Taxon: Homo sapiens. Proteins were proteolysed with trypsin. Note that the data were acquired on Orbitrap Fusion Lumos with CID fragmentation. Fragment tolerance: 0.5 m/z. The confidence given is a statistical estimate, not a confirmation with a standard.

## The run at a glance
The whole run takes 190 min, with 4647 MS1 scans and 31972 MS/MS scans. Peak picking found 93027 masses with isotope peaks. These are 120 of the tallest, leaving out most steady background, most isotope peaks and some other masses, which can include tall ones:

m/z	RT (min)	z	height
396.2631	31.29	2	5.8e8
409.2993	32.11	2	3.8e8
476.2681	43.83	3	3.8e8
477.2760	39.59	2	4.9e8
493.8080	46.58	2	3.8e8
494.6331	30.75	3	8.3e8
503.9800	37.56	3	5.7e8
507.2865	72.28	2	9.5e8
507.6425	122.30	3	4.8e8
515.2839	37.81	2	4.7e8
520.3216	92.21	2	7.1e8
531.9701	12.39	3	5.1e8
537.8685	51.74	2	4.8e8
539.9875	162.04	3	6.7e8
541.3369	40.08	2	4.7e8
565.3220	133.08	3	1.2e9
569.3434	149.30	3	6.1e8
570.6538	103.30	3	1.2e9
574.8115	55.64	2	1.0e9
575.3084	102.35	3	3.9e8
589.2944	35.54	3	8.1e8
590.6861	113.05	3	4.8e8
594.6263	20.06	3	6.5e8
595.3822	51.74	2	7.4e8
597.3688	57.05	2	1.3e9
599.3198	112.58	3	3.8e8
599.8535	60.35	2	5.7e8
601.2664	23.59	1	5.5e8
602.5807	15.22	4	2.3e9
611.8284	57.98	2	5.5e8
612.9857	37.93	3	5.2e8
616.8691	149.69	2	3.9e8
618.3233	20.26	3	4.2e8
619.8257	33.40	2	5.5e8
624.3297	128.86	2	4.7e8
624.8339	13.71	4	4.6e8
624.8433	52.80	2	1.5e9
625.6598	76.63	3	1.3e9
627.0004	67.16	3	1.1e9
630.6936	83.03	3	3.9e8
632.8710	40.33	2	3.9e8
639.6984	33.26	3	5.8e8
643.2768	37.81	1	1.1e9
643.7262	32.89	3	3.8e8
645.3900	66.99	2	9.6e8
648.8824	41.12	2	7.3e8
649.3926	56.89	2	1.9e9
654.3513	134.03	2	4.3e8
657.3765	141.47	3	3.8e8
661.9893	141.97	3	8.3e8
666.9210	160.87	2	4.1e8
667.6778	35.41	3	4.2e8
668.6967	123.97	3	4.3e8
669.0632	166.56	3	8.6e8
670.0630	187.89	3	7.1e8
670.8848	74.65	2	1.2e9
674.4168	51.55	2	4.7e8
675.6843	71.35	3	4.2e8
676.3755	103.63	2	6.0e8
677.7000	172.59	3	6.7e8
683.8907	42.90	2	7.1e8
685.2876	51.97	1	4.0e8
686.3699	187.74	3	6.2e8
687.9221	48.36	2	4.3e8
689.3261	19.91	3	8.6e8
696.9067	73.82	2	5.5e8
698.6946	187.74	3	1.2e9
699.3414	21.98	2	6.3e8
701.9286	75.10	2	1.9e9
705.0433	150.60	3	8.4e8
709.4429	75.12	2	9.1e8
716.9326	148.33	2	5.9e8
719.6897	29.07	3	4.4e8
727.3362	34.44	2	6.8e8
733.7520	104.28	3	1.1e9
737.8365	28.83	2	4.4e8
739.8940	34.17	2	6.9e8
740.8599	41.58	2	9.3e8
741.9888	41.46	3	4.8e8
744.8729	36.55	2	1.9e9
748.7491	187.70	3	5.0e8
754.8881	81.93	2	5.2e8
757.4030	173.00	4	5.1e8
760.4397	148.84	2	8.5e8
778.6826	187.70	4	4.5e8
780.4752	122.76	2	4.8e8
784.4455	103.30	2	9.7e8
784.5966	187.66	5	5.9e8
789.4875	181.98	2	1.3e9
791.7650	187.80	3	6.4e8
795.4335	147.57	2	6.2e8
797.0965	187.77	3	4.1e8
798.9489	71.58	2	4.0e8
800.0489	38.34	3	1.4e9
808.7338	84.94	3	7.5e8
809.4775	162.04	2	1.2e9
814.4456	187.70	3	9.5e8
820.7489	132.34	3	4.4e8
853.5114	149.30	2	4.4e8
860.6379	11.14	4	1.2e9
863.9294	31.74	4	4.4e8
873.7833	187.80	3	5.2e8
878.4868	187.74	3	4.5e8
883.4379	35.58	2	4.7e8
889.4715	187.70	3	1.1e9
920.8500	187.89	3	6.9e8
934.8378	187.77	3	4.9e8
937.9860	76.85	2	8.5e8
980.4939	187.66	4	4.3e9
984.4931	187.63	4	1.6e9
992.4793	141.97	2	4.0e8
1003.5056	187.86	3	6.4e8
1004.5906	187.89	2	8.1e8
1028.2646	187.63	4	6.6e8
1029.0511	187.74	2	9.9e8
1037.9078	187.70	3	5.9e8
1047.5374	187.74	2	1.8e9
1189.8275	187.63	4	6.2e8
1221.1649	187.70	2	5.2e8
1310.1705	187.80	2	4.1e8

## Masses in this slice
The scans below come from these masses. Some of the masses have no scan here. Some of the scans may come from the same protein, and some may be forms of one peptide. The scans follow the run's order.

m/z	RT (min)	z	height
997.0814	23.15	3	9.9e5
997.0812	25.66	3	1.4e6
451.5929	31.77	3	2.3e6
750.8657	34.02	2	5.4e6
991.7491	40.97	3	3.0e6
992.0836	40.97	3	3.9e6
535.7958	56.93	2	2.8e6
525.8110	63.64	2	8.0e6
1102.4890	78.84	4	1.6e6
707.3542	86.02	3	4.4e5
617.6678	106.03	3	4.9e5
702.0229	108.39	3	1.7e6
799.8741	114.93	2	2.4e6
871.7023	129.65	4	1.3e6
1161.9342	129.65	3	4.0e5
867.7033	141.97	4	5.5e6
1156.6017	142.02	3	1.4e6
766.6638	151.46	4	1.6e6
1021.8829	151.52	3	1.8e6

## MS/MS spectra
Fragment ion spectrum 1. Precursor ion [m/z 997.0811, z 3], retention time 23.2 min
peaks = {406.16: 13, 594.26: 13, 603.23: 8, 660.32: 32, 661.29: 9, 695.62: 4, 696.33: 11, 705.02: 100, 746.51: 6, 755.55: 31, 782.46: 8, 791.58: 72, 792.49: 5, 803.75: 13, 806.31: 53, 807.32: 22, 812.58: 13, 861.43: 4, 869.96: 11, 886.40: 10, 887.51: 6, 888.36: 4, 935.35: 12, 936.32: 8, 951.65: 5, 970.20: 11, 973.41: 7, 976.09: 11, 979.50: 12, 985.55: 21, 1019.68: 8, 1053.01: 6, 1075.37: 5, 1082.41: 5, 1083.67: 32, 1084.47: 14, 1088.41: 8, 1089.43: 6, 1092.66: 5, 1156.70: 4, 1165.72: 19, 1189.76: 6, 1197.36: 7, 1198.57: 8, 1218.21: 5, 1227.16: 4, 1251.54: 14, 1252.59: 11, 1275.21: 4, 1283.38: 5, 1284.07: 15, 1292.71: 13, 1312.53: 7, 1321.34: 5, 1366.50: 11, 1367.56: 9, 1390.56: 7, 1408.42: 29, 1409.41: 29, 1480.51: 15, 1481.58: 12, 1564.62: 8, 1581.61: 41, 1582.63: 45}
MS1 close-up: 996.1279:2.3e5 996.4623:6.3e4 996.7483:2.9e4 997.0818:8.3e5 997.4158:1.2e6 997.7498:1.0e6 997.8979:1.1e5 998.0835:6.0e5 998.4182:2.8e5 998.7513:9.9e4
What each peak is:
ion	m/z
y4	406.16
y6 +GM	594.26
y8 +PD	806.31
y9 +E	935.35
y10 +M(ox)	1082.41
y11 +D	1197.36
y13 +PN	1408.42
y13(2+)	705.02
y14(2+) +T	755.55
y15(2+) +N	812.58
y16(2+) +D	869.96
y21(2+)	1165.72
b4	660.32
b6 +PE	886.40
b7 +S	973.41
b8 +D	1088.41
b9 +Y	1251.54
b10 +D	1366.50
b11 +N	1480.51
b12 +T	1581.61
b12(2+)	791.58
b17(2+)	1092.66
b19(2+) +PD	1198.57
b20(2+) +G	1227.16
b21(2+) +M	1292.71
y13-18	1390.56
b12-17	1564.62
b12-18(2+)	782.46
b17-18(2+)	1083.67
b21-18(2+)	1283.38
y15-17(2+) or y15-18(2+)	803.75
b4 13C	661.29
y8 13C	807.32
b6 13C	887.51
y9 13C	936.32
b8 13C	1089.43
b9 13C	1252.59
b10 13C	1367.56
y13 13C	1409.41
b11 13C	1481.58
b12 13C	1582.63
Interpretation: (tmt)-QNSTPESDYDNTPNDM(ox)EPDGMGSSR
Probability: 0.99
Protein: ARF GTPase-activating protein GIT2 (GIT2, Q14161)

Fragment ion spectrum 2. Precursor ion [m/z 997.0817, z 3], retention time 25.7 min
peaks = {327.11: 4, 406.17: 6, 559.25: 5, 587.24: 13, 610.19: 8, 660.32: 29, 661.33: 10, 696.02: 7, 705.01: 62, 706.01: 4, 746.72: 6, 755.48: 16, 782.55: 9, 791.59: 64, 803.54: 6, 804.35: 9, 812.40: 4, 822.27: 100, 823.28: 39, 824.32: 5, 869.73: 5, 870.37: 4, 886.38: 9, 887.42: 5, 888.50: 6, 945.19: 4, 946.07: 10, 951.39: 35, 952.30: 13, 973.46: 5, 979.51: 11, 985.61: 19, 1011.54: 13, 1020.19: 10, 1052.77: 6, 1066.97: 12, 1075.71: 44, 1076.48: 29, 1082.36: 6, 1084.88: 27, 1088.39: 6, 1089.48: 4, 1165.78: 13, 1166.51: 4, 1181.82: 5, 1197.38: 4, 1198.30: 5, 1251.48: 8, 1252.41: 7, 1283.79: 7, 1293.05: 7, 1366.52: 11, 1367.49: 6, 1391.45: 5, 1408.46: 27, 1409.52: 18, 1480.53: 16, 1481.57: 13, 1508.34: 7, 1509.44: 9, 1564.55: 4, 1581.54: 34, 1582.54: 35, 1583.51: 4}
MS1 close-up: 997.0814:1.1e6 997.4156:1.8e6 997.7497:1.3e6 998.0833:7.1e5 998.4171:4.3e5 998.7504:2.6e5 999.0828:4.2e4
Same precursor as scan 1, but 3 min later. A modification may sit on another residue here, which would move the fragments between the two sites. Recurring here: that scan's y10, y11, y13, y13(2+), y14(2+), y15(2+), y16(2+) and y21(2+).
What each peak is:
ion	m/z
y4	406.17
y6 +GM(ox)	610.19
y8 +PD	822.27
y10 +ME	1082.36
y11 +D	1197.38
y13 +PN	1408.46
y13(2+)	705.01
y14 +T	1509.44
y14(2+)	755.48
y15(2+) +N	812.40
y16(2+) +D	869.73
y21(2+)	1165.78
b3 +(tmt)-QNS	559.25
b4 +T	660.32
b6 +PE	886.38
b7 +S	973.46
b8 +D	1088.39
b9 +Y	1251.48
b10 +D	1366.52
b11 +N	1480.53
b12 +T	1581.54
b12(2+)	791.59
b16(2+)	1020.19
b17(2+) +E	1084.88
y8-18	804.35
y13-17	1391.45
b12-17	1564.55
b12-18(2+)	782.55
b17-18(2+)	1075.71
y9 or y17(2+)	951.39
b4 13C	661.33
y8 13C	823.28
b6 13C	887.42
b8 13C	1089.48
b9 13C	1252.41
b10 13C	1367.49
y13 13C	1409.52
b11 13C	1481.57
b12 13C	1582.54
Interpretation: (tmt)-QNSTPESDYDNTPNDMEPDGM(ox)GSSR
Probability: 0.99
Protein: ARF GTPase-activating protein GIT2 (GIT2, Q14161)

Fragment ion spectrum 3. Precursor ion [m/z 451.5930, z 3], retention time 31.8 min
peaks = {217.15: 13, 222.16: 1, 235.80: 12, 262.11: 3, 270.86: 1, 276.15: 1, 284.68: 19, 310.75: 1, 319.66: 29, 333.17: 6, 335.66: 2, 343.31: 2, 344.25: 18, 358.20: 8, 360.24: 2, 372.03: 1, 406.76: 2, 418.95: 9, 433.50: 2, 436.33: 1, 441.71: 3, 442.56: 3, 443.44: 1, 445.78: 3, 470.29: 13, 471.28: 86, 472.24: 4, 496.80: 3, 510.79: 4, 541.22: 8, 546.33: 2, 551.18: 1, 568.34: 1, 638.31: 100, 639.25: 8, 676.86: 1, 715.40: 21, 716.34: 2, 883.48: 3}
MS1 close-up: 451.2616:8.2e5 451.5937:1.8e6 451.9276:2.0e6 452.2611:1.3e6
What each peak is:
ion	m/z
y2 +SR	262.11
y3 +A	333.17
y4 +H	470.29
y4(2+)	235.80
y5 +A	541.22
y6 +P	638.31
y6(2+)	319.66
y8(2+) +PF	441.71
b1 +(tmt)-L	343.31
b2 +Q	471.28
b3 +P	568.34
b3(2+)	284.68
b4 +F	715.40
b4(2+)	358.20
b5(2+) +P	406.76
b6 +A	883.48
b7(2+) +H	510.79
y9-18(2+)	496.80
precursor-18(3+)	445.78
b2 13C	472.24
y6 13C	639.25
b4 13C	716.34
Interpretation: (tmt)-LQPFPAHASR
Probability: 0.99
Protein: a variant or close relative of ARF GTPase-activating protein GIT2 (GIT2, Q14161)

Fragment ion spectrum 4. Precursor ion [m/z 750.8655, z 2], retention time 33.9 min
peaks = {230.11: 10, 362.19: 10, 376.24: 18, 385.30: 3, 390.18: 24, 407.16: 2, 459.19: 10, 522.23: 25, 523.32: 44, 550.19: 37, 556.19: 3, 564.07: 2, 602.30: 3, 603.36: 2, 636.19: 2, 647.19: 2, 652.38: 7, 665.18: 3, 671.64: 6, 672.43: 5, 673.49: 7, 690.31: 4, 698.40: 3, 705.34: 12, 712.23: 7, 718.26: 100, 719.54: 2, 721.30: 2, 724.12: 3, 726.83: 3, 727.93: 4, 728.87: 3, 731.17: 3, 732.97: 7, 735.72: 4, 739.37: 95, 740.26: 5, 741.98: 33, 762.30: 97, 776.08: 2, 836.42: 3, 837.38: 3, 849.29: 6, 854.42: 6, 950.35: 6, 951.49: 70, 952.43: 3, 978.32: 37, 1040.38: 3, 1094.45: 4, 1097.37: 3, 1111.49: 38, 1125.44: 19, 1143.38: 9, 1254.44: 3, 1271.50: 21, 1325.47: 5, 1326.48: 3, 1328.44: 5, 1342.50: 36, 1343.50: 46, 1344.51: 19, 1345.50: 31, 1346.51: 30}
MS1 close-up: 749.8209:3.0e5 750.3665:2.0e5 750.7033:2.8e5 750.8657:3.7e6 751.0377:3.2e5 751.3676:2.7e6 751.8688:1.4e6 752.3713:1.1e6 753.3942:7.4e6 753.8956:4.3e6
What each peak is:
ion	m/z
y1 +K(tmt)	376.24
y2 +F	523.32
y3 +E	652.38
y4 +S	739.37
y5 +D	854.42
y6 +P	951.49
y7 +C(cam)	1111.49
b1 +(tmt)-C(cam)	390.18
b2 +C(cam)	550.19
b3 +P	647.19
b4 +D	762.30
b5 +S	849.29
b6 +E	978.32
b7 +F	1125.44
y4-18	721.30
y5-18	836.42
y7-17	1094.45
a1	362.19
a2	522.23
a6	950.35
precursor-18(2+)	741.98
y4 13C	740.26
y6 13C	952.43
Interpretation: (tmt)-C(cam)C(cam)PDSEFK(tmt)
Probability: 0.99
Protein: XIAP-associated factor 1 (XAF1, Q6GPH4)

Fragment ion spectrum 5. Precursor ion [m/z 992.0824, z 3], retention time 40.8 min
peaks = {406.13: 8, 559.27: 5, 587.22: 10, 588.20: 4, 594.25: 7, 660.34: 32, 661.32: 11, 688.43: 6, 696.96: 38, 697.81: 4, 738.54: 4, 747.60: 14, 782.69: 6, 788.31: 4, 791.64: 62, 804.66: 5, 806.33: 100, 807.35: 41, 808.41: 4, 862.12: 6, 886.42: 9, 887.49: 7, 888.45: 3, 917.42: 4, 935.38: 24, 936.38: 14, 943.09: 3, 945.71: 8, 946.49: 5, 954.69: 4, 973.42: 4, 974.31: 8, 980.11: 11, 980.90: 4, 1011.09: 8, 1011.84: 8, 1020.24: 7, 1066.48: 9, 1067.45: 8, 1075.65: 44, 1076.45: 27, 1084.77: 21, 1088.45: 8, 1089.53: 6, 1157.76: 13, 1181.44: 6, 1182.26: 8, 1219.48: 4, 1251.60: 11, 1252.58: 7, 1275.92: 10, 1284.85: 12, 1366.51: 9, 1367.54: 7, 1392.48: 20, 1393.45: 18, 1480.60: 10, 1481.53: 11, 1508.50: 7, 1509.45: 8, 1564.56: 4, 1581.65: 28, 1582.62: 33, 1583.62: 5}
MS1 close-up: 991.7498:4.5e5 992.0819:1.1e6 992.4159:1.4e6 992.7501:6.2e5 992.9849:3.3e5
What each peak is:
ion	m/z
y4	406.13
y6 +GM	594.25
y8 +PD	806.33
y9 +E	935.38
y10 +M	1066.48
y11 +D	1181.44
y13 +PN	1392.48
y13(2+)	696.96
y14(2+) +T	747.60
y16(2+) +DN	862.12
y21(2+)	1157.76
b3 +(tmt)-QNS	559.27
b4 +T	660.34
b6 +PE	886.42
b7 +S	973.42
b8 +D	1088.45
b10 +YD	1366.51
b11 +N	1480.60
b12 +T	1581.65
b12(2+)	791.64
b17(2+)	1084.77
b21(2+)	1284.85
y8-18	788.31
y9-18	917.42
b16-18(2+)	1011.09
b17-18(2+)	1075.65
y23(2+) or b9	1251.60
b4 13C	661.32
y8 13C	807.35
y9 13C	936.38
b8 13C	1089.53
b10 13C	1367.54
y13 13C	1393.45
b11 13C	1481.53
b12 13C	1582.62
Interpretation: (tmt)-QNSTPESDYDNTPNDMEPDGMGSSR at M+1
Probability: 0.75
Close rivals: (tmt)-QNSTPESDYDN(deam)TPNDMEPDGMGSSR (0.10); (tmt)-QNSTPESDYDNTPN(deam)DMEPDGMGSSR (0.10)
Deamidation and a 13C precursor both add about 1 Da.
Protein: ARF GTPase-activating protein GIT2 (GIT2, Q14161)

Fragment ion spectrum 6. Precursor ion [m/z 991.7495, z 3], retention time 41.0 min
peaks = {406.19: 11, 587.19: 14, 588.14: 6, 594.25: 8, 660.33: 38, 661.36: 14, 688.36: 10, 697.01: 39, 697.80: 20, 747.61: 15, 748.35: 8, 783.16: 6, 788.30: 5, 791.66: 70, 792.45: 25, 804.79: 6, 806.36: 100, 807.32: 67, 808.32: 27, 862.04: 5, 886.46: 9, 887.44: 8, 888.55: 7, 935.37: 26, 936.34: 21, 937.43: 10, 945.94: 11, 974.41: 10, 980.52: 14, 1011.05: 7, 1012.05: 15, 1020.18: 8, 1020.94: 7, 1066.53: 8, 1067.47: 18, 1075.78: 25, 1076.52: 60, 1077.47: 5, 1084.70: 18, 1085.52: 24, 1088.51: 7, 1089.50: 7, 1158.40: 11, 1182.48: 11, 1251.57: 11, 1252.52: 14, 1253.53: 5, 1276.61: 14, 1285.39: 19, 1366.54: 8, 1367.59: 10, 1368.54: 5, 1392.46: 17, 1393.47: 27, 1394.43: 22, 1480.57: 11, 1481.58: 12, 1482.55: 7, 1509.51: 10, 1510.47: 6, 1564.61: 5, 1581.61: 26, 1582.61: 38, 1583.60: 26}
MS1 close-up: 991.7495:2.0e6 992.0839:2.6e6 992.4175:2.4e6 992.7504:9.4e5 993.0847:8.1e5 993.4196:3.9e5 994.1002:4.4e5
Relative to scan 1, this peptide measures about 15.99 Da lighter. Shared peaks include scan 1's b10, b11, b12, b12(2+), y4, y6, y8 and y9. Moved by the same mass, divided by the ion's charge: that scan's b17(2+) to 1084.70, y10 to 1066.53, y13 to 1392.46, y13(2+) to 697.01, y14(2+) to 747.61.
What each peak is:
ion	m/z
y4	406.19
y6 +GM	594.25
y8 +PD	806.36
y9 +E	935.37
y10 +M	1066.53
y13 +PND	1392.46
y13(2+)	697.01
y14(2+) +T	747.61
y15(2+) +N	804.79
y16(2+) +D	862.04
b4	660.33
b6 +PE	886.46
b8 +SD	1088.51
b9 +Y	1251.57
b10 +D	1366.54
b11 +N	1480.57
b12 +T	1581.61
b12(2+)	791.66
b16(2+)	1020.18
b17(2+) +E	1084.70
y8-18	788.30
b12-17	1564.61
b16-18(2+)	1011.05
b4 13C	661.36
y8 13C	807.32
b11 13C	1481.58
Interpretation: (tmt)-QNSTPESDYDNTPNDMEPDGMGSSR
Probability: 0.99
Protein: ARF GTPase-activating protein GIT2 (GIT2, Q14161)

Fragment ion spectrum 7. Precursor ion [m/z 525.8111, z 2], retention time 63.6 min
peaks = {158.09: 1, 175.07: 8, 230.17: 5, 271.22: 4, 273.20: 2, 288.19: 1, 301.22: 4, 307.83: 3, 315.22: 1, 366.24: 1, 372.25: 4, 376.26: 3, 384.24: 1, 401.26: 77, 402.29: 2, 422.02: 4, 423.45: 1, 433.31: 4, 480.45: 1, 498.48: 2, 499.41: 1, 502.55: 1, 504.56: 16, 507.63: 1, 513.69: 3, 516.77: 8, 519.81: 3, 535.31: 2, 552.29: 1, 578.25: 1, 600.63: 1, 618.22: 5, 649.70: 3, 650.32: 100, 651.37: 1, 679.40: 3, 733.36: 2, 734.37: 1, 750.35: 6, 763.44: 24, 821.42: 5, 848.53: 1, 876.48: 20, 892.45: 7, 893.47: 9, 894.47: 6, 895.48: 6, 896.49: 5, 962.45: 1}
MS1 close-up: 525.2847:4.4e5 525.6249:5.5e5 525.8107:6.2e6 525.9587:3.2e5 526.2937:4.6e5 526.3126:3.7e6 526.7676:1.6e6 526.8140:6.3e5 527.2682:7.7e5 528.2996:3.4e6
What each peak is:
ion	m/z
y1 +R	175.07
y2 +L	288.19
y3 +I	401.26
y5 +YD	679.40
y6 +A	750.35
b1 +(tmt)-A	301.22
b2 +A	372.25
b3 +Y	535.31
b4 +D	650.32
b5 +I	763.44
b6 +L	876.48
y2-17	271.22
precursor-18(2+)	516.77
y3 13C	402.29
b4 13C	651.37
Interpretation: (tmt)-AAYDILR
Probability: 0.99
Protein: XIAP-associated factor 1 (XAF1, Q6GPH4)

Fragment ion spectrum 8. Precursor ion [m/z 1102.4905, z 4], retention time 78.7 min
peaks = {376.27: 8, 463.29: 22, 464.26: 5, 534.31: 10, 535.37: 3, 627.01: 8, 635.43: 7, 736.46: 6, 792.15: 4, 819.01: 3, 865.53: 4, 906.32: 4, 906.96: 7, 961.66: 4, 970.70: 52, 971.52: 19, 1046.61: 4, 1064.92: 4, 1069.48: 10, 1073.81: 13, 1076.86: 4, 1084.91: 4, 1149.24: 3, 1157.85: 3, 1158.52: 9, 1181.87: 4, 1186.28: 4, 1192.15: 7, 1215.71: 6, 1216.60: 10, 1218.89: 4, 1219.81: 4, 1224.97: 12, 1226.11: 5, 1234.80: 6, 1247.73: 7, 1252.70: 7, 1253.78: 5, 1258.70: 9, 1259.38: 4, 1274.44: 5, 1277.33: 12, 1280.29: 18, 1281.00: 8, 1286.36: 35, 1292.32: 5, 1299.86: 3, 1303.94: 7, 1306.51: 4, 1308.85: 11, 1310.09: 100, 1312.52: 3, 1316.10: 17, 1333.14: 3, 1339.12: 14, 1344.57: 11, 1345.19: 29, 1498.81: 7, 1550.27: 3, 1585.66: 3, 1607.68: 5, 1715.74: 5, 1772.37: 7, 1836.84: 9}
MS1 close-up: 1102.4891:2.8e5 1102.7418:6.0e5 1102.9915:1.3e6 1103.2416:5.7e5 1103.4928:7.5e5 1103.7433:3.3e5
What each peak is:
ion	m/z
y1 +K(tmt)	376.27
y2 +S	463.29
y3 +A	534.31
y4 +T	635.43
y5 +T	736.46
y6 +E	865.53
b9	1252.70
b9(2+)	627.01
b12(2+) +SQD	792.15
b15(2+) +NDQ	970.70
b19(2+)	1215.71
b21(2+) +SV	1308.85
b22(2+) +A	1344.57
y33-18(3+)	1316.10
y2 13C	464.26
y3 13C	535.37
b9 13C	1253.78
Interpretation: (tmt)-TINNQHSVESQDNDQPDYDSVAS(ph)DEDTDLETTASK(tmt)
Probability: 0.45
Close rivals: (tmt)-TINNQHSVESQDNDQPDYDSVASDEDT(ph)DLETTASK(tmt) (0.35); (tmt)-TINNQHSVESQDNDQPDYDS(ph)VASDEDTDLETTASK(tmt) (0.05)
These differ only in where the modification sits.
Protein: ARF GTPase-activating protein GIT2 (GIT2, Q14161)

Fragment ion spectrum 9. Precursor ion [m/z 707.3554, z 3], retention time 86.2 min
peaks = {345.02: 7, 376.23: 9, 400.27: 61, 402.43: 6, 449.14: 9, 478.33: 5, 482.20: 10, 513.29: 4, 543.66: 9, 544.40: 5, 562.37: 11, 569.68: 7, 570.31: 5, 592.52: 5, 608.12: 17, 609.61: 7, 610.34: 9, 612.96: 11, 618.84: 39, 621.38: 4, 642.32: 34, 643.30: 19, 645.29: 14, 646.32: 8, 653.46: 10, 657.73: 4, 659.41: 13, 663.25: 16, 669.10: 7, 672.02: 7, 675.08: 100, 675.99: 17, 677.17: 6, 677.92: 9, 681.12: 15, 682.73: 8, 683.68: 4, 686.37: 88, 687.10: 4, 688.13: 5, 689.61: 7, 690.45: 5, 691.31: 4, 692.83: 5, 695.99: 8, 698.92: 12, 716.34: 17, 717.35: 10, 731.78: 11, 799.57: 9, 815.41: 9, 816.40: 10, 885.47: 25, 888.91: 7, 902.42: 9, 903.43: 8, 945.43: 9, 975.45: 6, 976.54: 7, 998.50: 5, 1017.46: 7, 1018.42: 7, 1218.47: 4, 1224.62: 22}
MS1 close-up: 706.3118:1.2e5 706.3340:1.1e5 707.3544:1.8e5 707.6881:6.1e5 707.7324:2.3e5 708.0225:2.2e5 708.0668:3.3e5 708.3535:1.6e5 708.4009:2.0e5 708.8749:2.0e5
What each peak is:
ion	m/z
y4	482.20
y5 +Y	645.29
y6 +A	716.34
y7 +V	815.41
y8 +C(cam)	975.45
y10 +DQ	1218.47
y11(2+) +V	659.41
b6	902.42
b7 +D	1017.46
b9(2+) +QC(cam)	653.46
b14(2+)	945.43
y12-18(2+)	698.92
y6 13C	717.35
Interpretation: (tmt)-M(ox)LTDPVDQC(cam)VAYHLGR
Probability: 0.90
Protein: Cyanocobalamin reductase / alkylcobalamin dealkylase (MMACHC, Q9Y4U1)

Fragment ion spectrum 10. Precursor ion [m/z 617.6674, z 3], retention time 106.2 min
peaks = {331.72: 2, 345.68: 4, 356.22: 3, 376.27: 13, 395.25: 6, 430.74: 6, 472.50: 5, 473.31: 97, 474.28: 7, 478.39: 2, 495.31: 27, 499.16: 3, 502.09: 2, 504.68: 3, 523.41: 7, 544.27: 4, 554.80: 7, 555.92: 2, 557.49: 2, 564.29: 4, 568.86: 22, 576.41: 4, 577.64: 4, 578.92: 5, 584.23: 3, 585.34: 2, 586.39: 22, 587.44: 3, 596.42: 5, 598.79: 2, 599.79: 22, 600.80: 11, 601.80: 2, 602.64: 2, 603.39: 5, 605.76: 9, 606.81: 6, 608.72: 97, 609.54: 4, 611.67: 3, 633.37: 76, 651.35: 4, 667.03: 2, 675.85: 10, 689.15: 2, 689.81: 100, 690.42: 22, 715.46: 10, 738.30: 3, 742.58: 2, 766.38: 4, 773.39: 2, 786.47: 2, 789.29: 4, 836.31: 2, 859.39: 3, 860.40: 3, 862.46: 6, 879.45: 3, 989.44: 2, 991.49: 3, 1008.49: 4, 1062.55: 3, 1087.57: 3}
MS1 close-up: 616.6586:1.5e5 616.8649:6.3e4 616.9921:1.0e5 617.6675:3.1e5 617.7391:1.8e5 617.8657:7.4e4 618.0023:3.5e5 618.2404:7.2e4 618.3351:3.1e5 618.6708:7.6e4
What each peak is:
ion	m/z
y1 +K(tmt)	376.27
y2 +P	473.31
y3 +L	586.39
y4 +E	715.46
y5 +F	862.46
y6 +E	991.49
y7 +A	1062.55
b4	789.29
b5(2+) +A	430.74
b6 +E	989.44
b6(2+)	495.31
b7(2+) +F	568.86
b8(2+) +E	633.37
b9(2+) +L	689.81
b10(2+) +P	738.30
y2 13C	474.28
y3 13C	587.44
Interpretation: (tmt)-C(cam)YHVAEFELPK(tmt)
Probability: 0.99
Protein: Immunoglobulin-binding protein 1 (IGBP1, P78318)

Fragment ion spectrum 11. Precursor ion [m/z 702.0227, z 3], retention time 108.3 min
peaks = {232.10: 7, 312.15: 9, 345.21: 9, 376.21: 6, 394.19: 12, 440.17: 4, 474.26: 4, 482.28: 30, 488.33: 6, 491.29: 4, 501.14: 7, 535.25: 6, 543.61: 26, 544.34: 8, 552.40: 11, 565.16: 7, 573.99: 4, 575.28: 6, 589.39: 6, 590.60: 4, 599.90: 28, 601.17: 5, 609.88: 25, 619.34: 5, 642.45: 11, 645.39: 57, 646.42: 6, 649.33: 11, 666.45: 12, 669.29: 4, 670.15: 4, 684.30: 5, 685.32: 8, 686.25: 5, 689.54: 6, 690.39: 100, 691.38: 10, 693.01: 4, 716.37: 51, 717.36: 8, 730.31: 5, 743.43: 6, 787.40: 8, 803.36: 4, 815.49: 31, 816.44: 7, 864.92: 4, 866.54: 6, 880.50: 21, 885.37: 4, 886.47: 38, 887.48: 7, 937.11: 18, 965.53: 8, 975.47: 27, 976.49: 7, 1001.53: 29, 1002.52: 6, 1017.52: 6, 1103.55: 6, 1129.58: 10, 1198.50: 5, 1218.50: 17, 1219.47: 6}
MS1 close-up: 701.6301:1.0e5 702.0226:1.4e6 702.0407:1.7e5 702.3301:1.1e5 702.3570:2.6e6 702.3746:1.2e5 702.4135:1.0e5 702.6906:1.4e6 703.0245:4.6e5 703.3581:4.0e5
Relative to scan 9, this peptide measures about 16.00 Da lighter. Recurring here: scan 9's y4, y5, y6, y7, y8 and y10. Moved by the same mass, divided by the ion's charge: scan 9's b6 to 886.47, b7 to 1001.53, b14(2+) to 937.11.
What each peak is:
ion	m/z
y2 +GR	232.10
y3 +L	345.21
y4 +H	482.28
y5 +Y	645.39
y6 +A	716.37
y7 +V	815.49
y8 +C(cam)	975.47
y8(2+)	488.33
y9 +Q	1103.55
y9(2+)	552.40
y10 +D	1218.50
y10(2+)	609.88
b2 +(tmt)-ML	474.26
b3 +T	575.28
b4 +D	690.39
b5 +P	787.40
b5(2+)	394.19
b6 +V	886.47
b7 +D	1001.53
b8 +Q	1129.58
b11(2+) +C(cam)VA	730.31
b13(2+) +YH	880.50
b14(2+) +L	937.11
b15(2+) +G	965.53
y5 13C	646.42
b4 13C	691.38
y6 13C	717.36
y7 13C	816.44
b6 13C	887.48
y8 13C	976.49
b7 13C	1002.52
y10 13C	1219.47
Interpretation: (tmt)-MLTDPVDQC(cam)VAYHLGR
Probability: 0.99
Protein: Cyanocobalamin reductase / alkylcobalamin dealkylase (MMACHC, Q9Y4U1)

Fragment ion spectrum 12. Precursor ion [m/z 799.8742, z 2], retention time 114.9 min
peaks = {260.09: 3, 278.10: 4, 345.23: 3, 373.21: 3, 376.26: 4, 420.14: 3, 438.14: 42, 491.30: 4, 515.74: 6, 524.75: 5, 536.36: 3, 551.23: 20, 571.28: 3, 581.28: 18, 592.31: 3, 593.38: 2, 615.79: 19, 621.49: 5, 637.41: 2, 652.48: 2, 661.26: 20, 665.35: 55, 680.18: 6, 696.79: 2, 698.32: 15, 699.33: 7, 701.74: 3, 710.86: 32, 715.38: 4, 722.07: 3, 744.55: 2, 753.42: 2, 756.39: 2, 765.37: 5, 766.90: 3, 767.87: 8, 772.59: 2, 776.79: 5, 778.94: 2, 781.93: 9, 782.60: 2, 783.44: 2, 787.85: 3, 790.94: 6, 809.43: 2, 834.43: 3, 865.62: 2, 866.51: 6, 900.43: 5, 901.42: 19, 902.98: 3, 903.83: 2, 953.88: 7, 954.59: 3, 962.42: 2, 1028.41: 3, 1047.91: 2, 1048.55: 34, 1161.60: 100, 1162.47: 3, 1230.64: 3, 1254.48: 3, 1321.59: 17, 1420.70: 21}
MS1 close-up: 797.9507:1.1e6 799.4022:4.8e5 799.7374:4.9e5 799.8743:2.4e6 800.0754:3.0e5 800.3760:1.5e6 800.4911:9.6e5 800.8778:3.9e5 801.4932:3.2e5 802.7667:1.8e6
What each peak is:
ion	m/z
y2 +VC(cam)	278.10
y3 +C(cam)	438.14
y4 +I	551.23
y5 +F	698.32
y7 +TT	900.43
y8 +Q	1028.41
y10 +PE	1254.48
b1 +(tmt)-D	345.23
b3 +PE	571.28
b4 +Q	699.33
b6 +TT	901.42
b7 +F	1048.55
b8 +I	1161.60
b9 +C(cam)	1321.59
b10 +V	1420.70
y2-18	260.09
y3-18	420.14
precursor-18(2+)	790.94
b8 13C	1162.47
Interpretation: (tmt)-DPEQTTFIC(cam)VC(cam)
Probability: 0.99
Protein: ATPase GET3 (GET3, O43681)

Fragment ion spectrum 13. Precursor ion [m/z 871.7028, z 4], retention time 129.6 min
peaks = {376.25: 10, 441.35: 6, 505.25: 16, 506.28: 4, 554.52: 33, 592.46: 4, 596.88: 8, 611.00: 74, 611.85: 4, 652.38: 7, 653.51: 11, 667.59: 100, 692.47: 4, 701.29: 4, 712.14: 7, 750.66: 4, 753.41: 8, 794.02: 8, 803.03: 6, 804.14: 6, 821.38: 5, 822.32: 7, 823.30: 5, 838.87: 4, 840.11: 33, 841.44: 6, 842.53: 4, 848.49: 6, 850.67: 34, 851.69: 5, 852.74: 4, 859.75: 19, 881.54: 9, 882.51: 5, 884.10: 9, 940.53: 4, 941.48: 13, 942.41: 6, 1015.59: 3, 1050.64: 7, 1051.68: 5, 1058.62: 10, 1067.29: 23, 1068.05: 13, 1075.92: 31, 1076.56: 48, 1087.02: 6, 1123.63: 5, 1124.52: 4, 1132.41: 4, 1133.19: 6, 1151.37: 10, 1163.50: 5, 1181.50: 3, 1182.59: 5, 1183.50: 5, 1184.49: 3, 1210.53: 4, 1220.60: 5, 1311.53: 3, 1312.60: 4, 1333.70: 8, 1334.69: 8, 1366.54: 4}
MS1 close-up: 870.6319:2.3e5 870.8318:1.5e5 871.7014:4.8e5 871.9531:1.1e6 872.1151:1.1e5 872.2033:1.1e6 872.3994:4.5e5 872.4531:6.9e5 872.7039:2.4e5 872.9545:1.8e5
What each peak is:
ion	m/z
y1 +K(tmt)	376.25
y2 +E	505.25
y3 +M(ox)	652.38
y4 +T	753.41
y6 +TS	941.48
y8 +NQ	1183.50
y9 +E	1312.60
y14(2+)	884.10
y15(2+) +L	940.53
y18(2+) +PSS	1075.92
b6	881.54
b6(2+)	441.35
b8(2+) +PE	554.52
b9 +I	1220.60
b9(2+)	611.00
b10 +L	1333.70
b10(2+)	667.59
b13(2+) +PSS	803.03
b14(2+) +L	859.75
b17(2+) +PSQ	1015.59
b20(2+) +AAE	1151.37
y18-18(2+)	1067.29
b14-18(2+)	850.67
y2 13C	506.28
b6 13C	882.51
y6 13C	942.41
y8 13C	1184.49
b10 13C	1334.69
Interpretation: (tmt)-HFPVGNPEILPSSLPSQAAENQTSTM(ox)EK(tmt)
Probability: 0.99
Protein: XIAP-associated factor 1 (XAF1, Q6GPH4)

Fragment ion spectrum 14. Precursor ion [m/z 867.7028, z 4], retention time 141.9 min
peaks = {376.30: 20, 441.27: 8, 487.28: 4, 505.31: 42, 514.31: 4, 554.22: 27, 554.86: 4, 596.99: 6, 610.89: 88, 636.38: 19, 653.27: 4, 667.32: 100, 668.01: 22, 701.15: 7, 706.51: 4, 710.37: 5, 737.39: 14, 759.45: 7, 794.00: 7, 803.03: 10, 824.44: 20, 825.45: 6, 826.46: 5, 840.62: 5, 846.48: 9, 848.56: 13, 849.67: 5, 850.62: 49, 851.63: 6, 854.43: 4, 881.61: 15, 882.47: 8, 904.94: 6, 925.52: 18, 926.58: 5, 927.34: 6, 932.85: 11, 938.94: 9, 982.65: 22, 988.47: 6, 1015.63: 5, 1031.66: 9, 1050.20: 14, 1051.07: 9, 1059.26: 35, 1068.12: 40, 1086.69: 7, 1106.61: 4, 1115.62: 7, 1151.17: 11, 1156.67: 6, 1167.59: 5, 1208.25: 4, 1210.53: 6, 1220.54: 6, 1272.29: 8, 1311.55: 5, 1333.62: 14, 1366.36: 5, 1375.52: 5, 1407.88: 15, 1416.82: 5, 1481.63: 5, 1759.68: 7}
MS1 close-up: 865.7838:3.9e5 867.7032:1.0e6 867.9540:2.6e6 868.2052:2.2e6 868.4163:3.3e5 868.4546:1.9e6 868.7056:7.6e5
Against scan 13, this peptide measures about 16.00 Da lighter. The peaks in common include scan 13's b9(2+), b10, b10(2+), b13(2+), b17(2+), b20(2+), y1 and y2. Shifted by that mass, divided by the ion's charge: scan 13's y3 to 636.38, y4 to 737.39, y6 to 925.52, y8 to 1167.59, y15(2+) to 932.85.
What each peak is:
ion	m/z
y1 +K(tmt)	376.30
y2 +E	505.31
y3 +M	636.38
y4 +T	737.39
y5 +S	824.44
y6 +T	925.52
y8 +NQ	1167.59
y15(2+)	932.85
y18(2+) +PSS	1068.12
b2 +(tmt)-HF	514.31
b4 +PV	710.37
b6 +GN	881.61
b6(2+)	441.27
b8(2+) +PE	554.22
b9 +I	1220.54
b9(2+)	610.89
b10 +L	1333.62
b10(2+)	667.32
b12(2+) +PS	759.45
b13(2+) +S	803.03
b17(2+)	1015.63
b19(2+) +AA	1086.69
b20(2+) +E	1151.17
b21(2+) +N	1208.25
b22(2+) +Q	1272.29
b24(2+) +TS	1366.36
b25(2+) +T	1416.82
y2-18	487.28
y18-18(2+)	1059.26
y19-18(2+)	1115.62
b14-18(2+)	850.62
b25-18(2+)	1407.88
y5 13C	825.45
b6 13C	882.47
y6 13C	926.58
Interpretation: (tmt)-HFPVGNPEILPSSLPSQAAENQTSTMEK(tmt)
Probability: 0.99
Protein: XIAP-associated factor 1 (XAF1, Q6GPH4)

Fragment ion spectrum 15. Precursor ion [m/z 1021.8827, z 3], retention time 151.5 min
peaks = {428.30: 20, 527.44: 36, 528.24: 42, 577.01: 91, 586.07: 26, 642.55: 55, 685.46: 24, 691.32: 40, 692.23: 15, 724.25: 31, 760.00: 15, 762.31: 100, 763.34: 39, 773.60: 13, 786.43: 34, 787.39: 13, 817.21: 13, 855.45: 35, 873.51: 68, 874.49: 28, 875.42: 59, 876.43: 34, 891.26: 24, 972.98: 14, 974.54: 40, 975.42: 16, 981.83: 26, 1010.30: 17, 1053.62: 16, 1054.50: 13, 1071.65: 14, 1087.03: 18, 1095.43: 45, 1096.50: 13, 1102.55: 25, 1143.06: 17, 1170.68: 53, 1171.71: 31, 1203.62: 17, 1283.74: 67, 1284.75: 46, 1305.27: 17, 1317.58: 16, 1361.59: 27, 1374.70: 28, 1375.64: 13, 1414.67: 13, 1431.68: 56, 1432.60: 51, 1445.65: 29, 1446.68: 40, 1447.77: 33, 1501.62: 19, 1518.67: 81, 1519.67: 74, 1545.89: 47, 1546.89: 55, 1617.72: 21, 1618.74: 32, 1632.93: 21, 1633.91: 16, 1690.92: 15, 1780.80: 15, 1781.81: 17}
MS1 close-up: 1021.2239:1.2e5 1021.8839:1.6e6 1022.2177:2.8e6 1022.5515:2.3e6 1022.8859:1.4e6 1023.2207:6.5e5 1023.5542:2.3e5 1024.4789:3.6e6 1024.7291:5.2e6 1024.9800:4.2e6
What each peak is:
ion	m/z
y4	528.24
y5 +Y	691.32
y6 +A	762.31
y7 +I	875.42
y8 +V	974.54
y9 +Q	1102.55
y10 +T	1203.62
y11 +N	1317.58
y12 +G	1374.70
y13 +G	1431.68
y14 +S	1518.67
y14(2+)	760.00
y15 +V	1617.72
y16 +Y	1780.80
y16(2+)	891.26
y26(2+)	1361.59
b5	685.46
b6 +T	786.43
b7 +S	873.51
b9 +PT	1071.65
b10 +V	1170.68
b10(2+)	586.07
b11 +L	1283.74
b12 +Y	1446.68
b13 +V	1545.89
b13(2+)	773.60
b14 +S	1632.93
b14(2+)	817.21
b18(2+)	981.83
b20(2+) +QV	1095.43
b26(2+)	1445.65
y13-17	1414.67
b7-18	855.45
b9-18	1053.62
a2	428.30
b18-18(2+) or b18-17(2+)	972.98
y5 13C	692.23
y6 13C	763.34
b6 13C	787.39
b7 13C	874.49
y7 13C	876.43
y8 13C	975.42
b9-18 13C	1054.50
b10 13C	1171.71
b11 13C	1284.75
y12 13C	1375.64
y13 13C	1432.60
b12 13C	1447.77
y14 13C	1519.67
b13 13C	1546.89
b14 13C	1633.91
y16 13C	1781.81
Interpretation: (tmt)-LITGATSPTVLYVSGGNTQVIAYSEHR
Probability: 0.99
Protein: tRNA N6-adenosine threonylcarbamoyltransferase (OSGEP, Q9NPF4)

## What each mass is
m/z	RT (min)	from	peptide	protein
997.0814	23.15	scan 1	(tmt)-QNSTPESDYDNTPNDM(ox)EPDGMGSSR	GIT2
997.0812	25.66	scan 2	(tmt)-QNSTPESDYDNTPNDMEPDGM(ox)GSSR	GIT2
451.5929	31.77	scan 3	(tmt)-LQPFPAHASR	a variant or close relative of GIT2
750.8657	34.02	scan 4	(tmt)-C(cam)C(cam)PDSEFK(tmt)	XAF1
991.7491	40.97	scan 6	(tmt)-QNSTPESDYDNTPNDMEPDGMGSSR	GIT2
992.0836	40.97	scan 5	(tmt)-QNSTPESDYDNTPNDMEPDGMGSSR at M+1 (uncertain)	GIT2
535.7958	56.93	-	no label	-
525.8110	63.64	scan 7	(tmt)-AAYDILR	XAF1
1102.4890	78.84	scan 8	(tmt)-TINNQHSVESQDNDQPDYDSVAS(ph)DEDTDLETTASK(tmt) (site uncertain)	GIT2
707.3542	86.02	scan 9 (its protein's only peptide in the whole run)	(tmt)-M(ox)LTDPVDQC(cam)VAYHLGR	MMACHC (rests on one peptide)
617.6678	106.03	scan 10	(tmt)-C(cam)YHVAEFELPK(tmt)	IGBP1
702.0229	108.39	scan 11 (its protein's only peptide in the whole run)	(tmt)-MLTDPVDQC(cam)VAYHLGR	MMACHC (rests on one peptide)
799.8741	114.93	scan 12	(tmt)-DPEQTTFIC(cam)VC(cam)	GET3
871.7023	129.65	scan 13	(tmt)-HFPVGNPEILPSSLPSQAAENQTSTM(ox)EK(tmt)	XAF1
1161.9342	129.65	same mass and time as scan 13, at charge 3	(tmt)-HFPVGNPEILPSSLPSQAAENQTSTM(ox)EK(tmt)	XAF1
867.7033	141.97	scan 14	(tmt)-HFPVGNPEILPSSLPSQAAENQTSTMEK(tmt)	XAF1
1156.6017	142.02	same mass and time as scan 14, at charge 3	(tmt)-HFPVGNPEILPSSLPSQAAENQTSTMEK(tmt)	XAF1
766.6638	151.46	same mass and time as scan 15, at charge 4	(tmt)-LITGATSPTVLYVSGGNTQVIAYSEHR	OSGEP
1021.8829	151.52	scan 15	(tmt)-LITGATSPTVLYVSGGNTQVIAYSEHR	OSGEP

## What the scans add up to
- Scans 1, 2, 3, 5, 6 and 8: 3 peptides of ARF GTPase-activating protein GIT2 (GIT2, Q14161) or of its close relatives.
- Scans 4, 7, 13 and 14: 3 peptides of XIAP-associated factor 1 (XAF1, Q6GPH4). These scans cover residues 172-179, 181-208 and 259-265 of its 301 residues.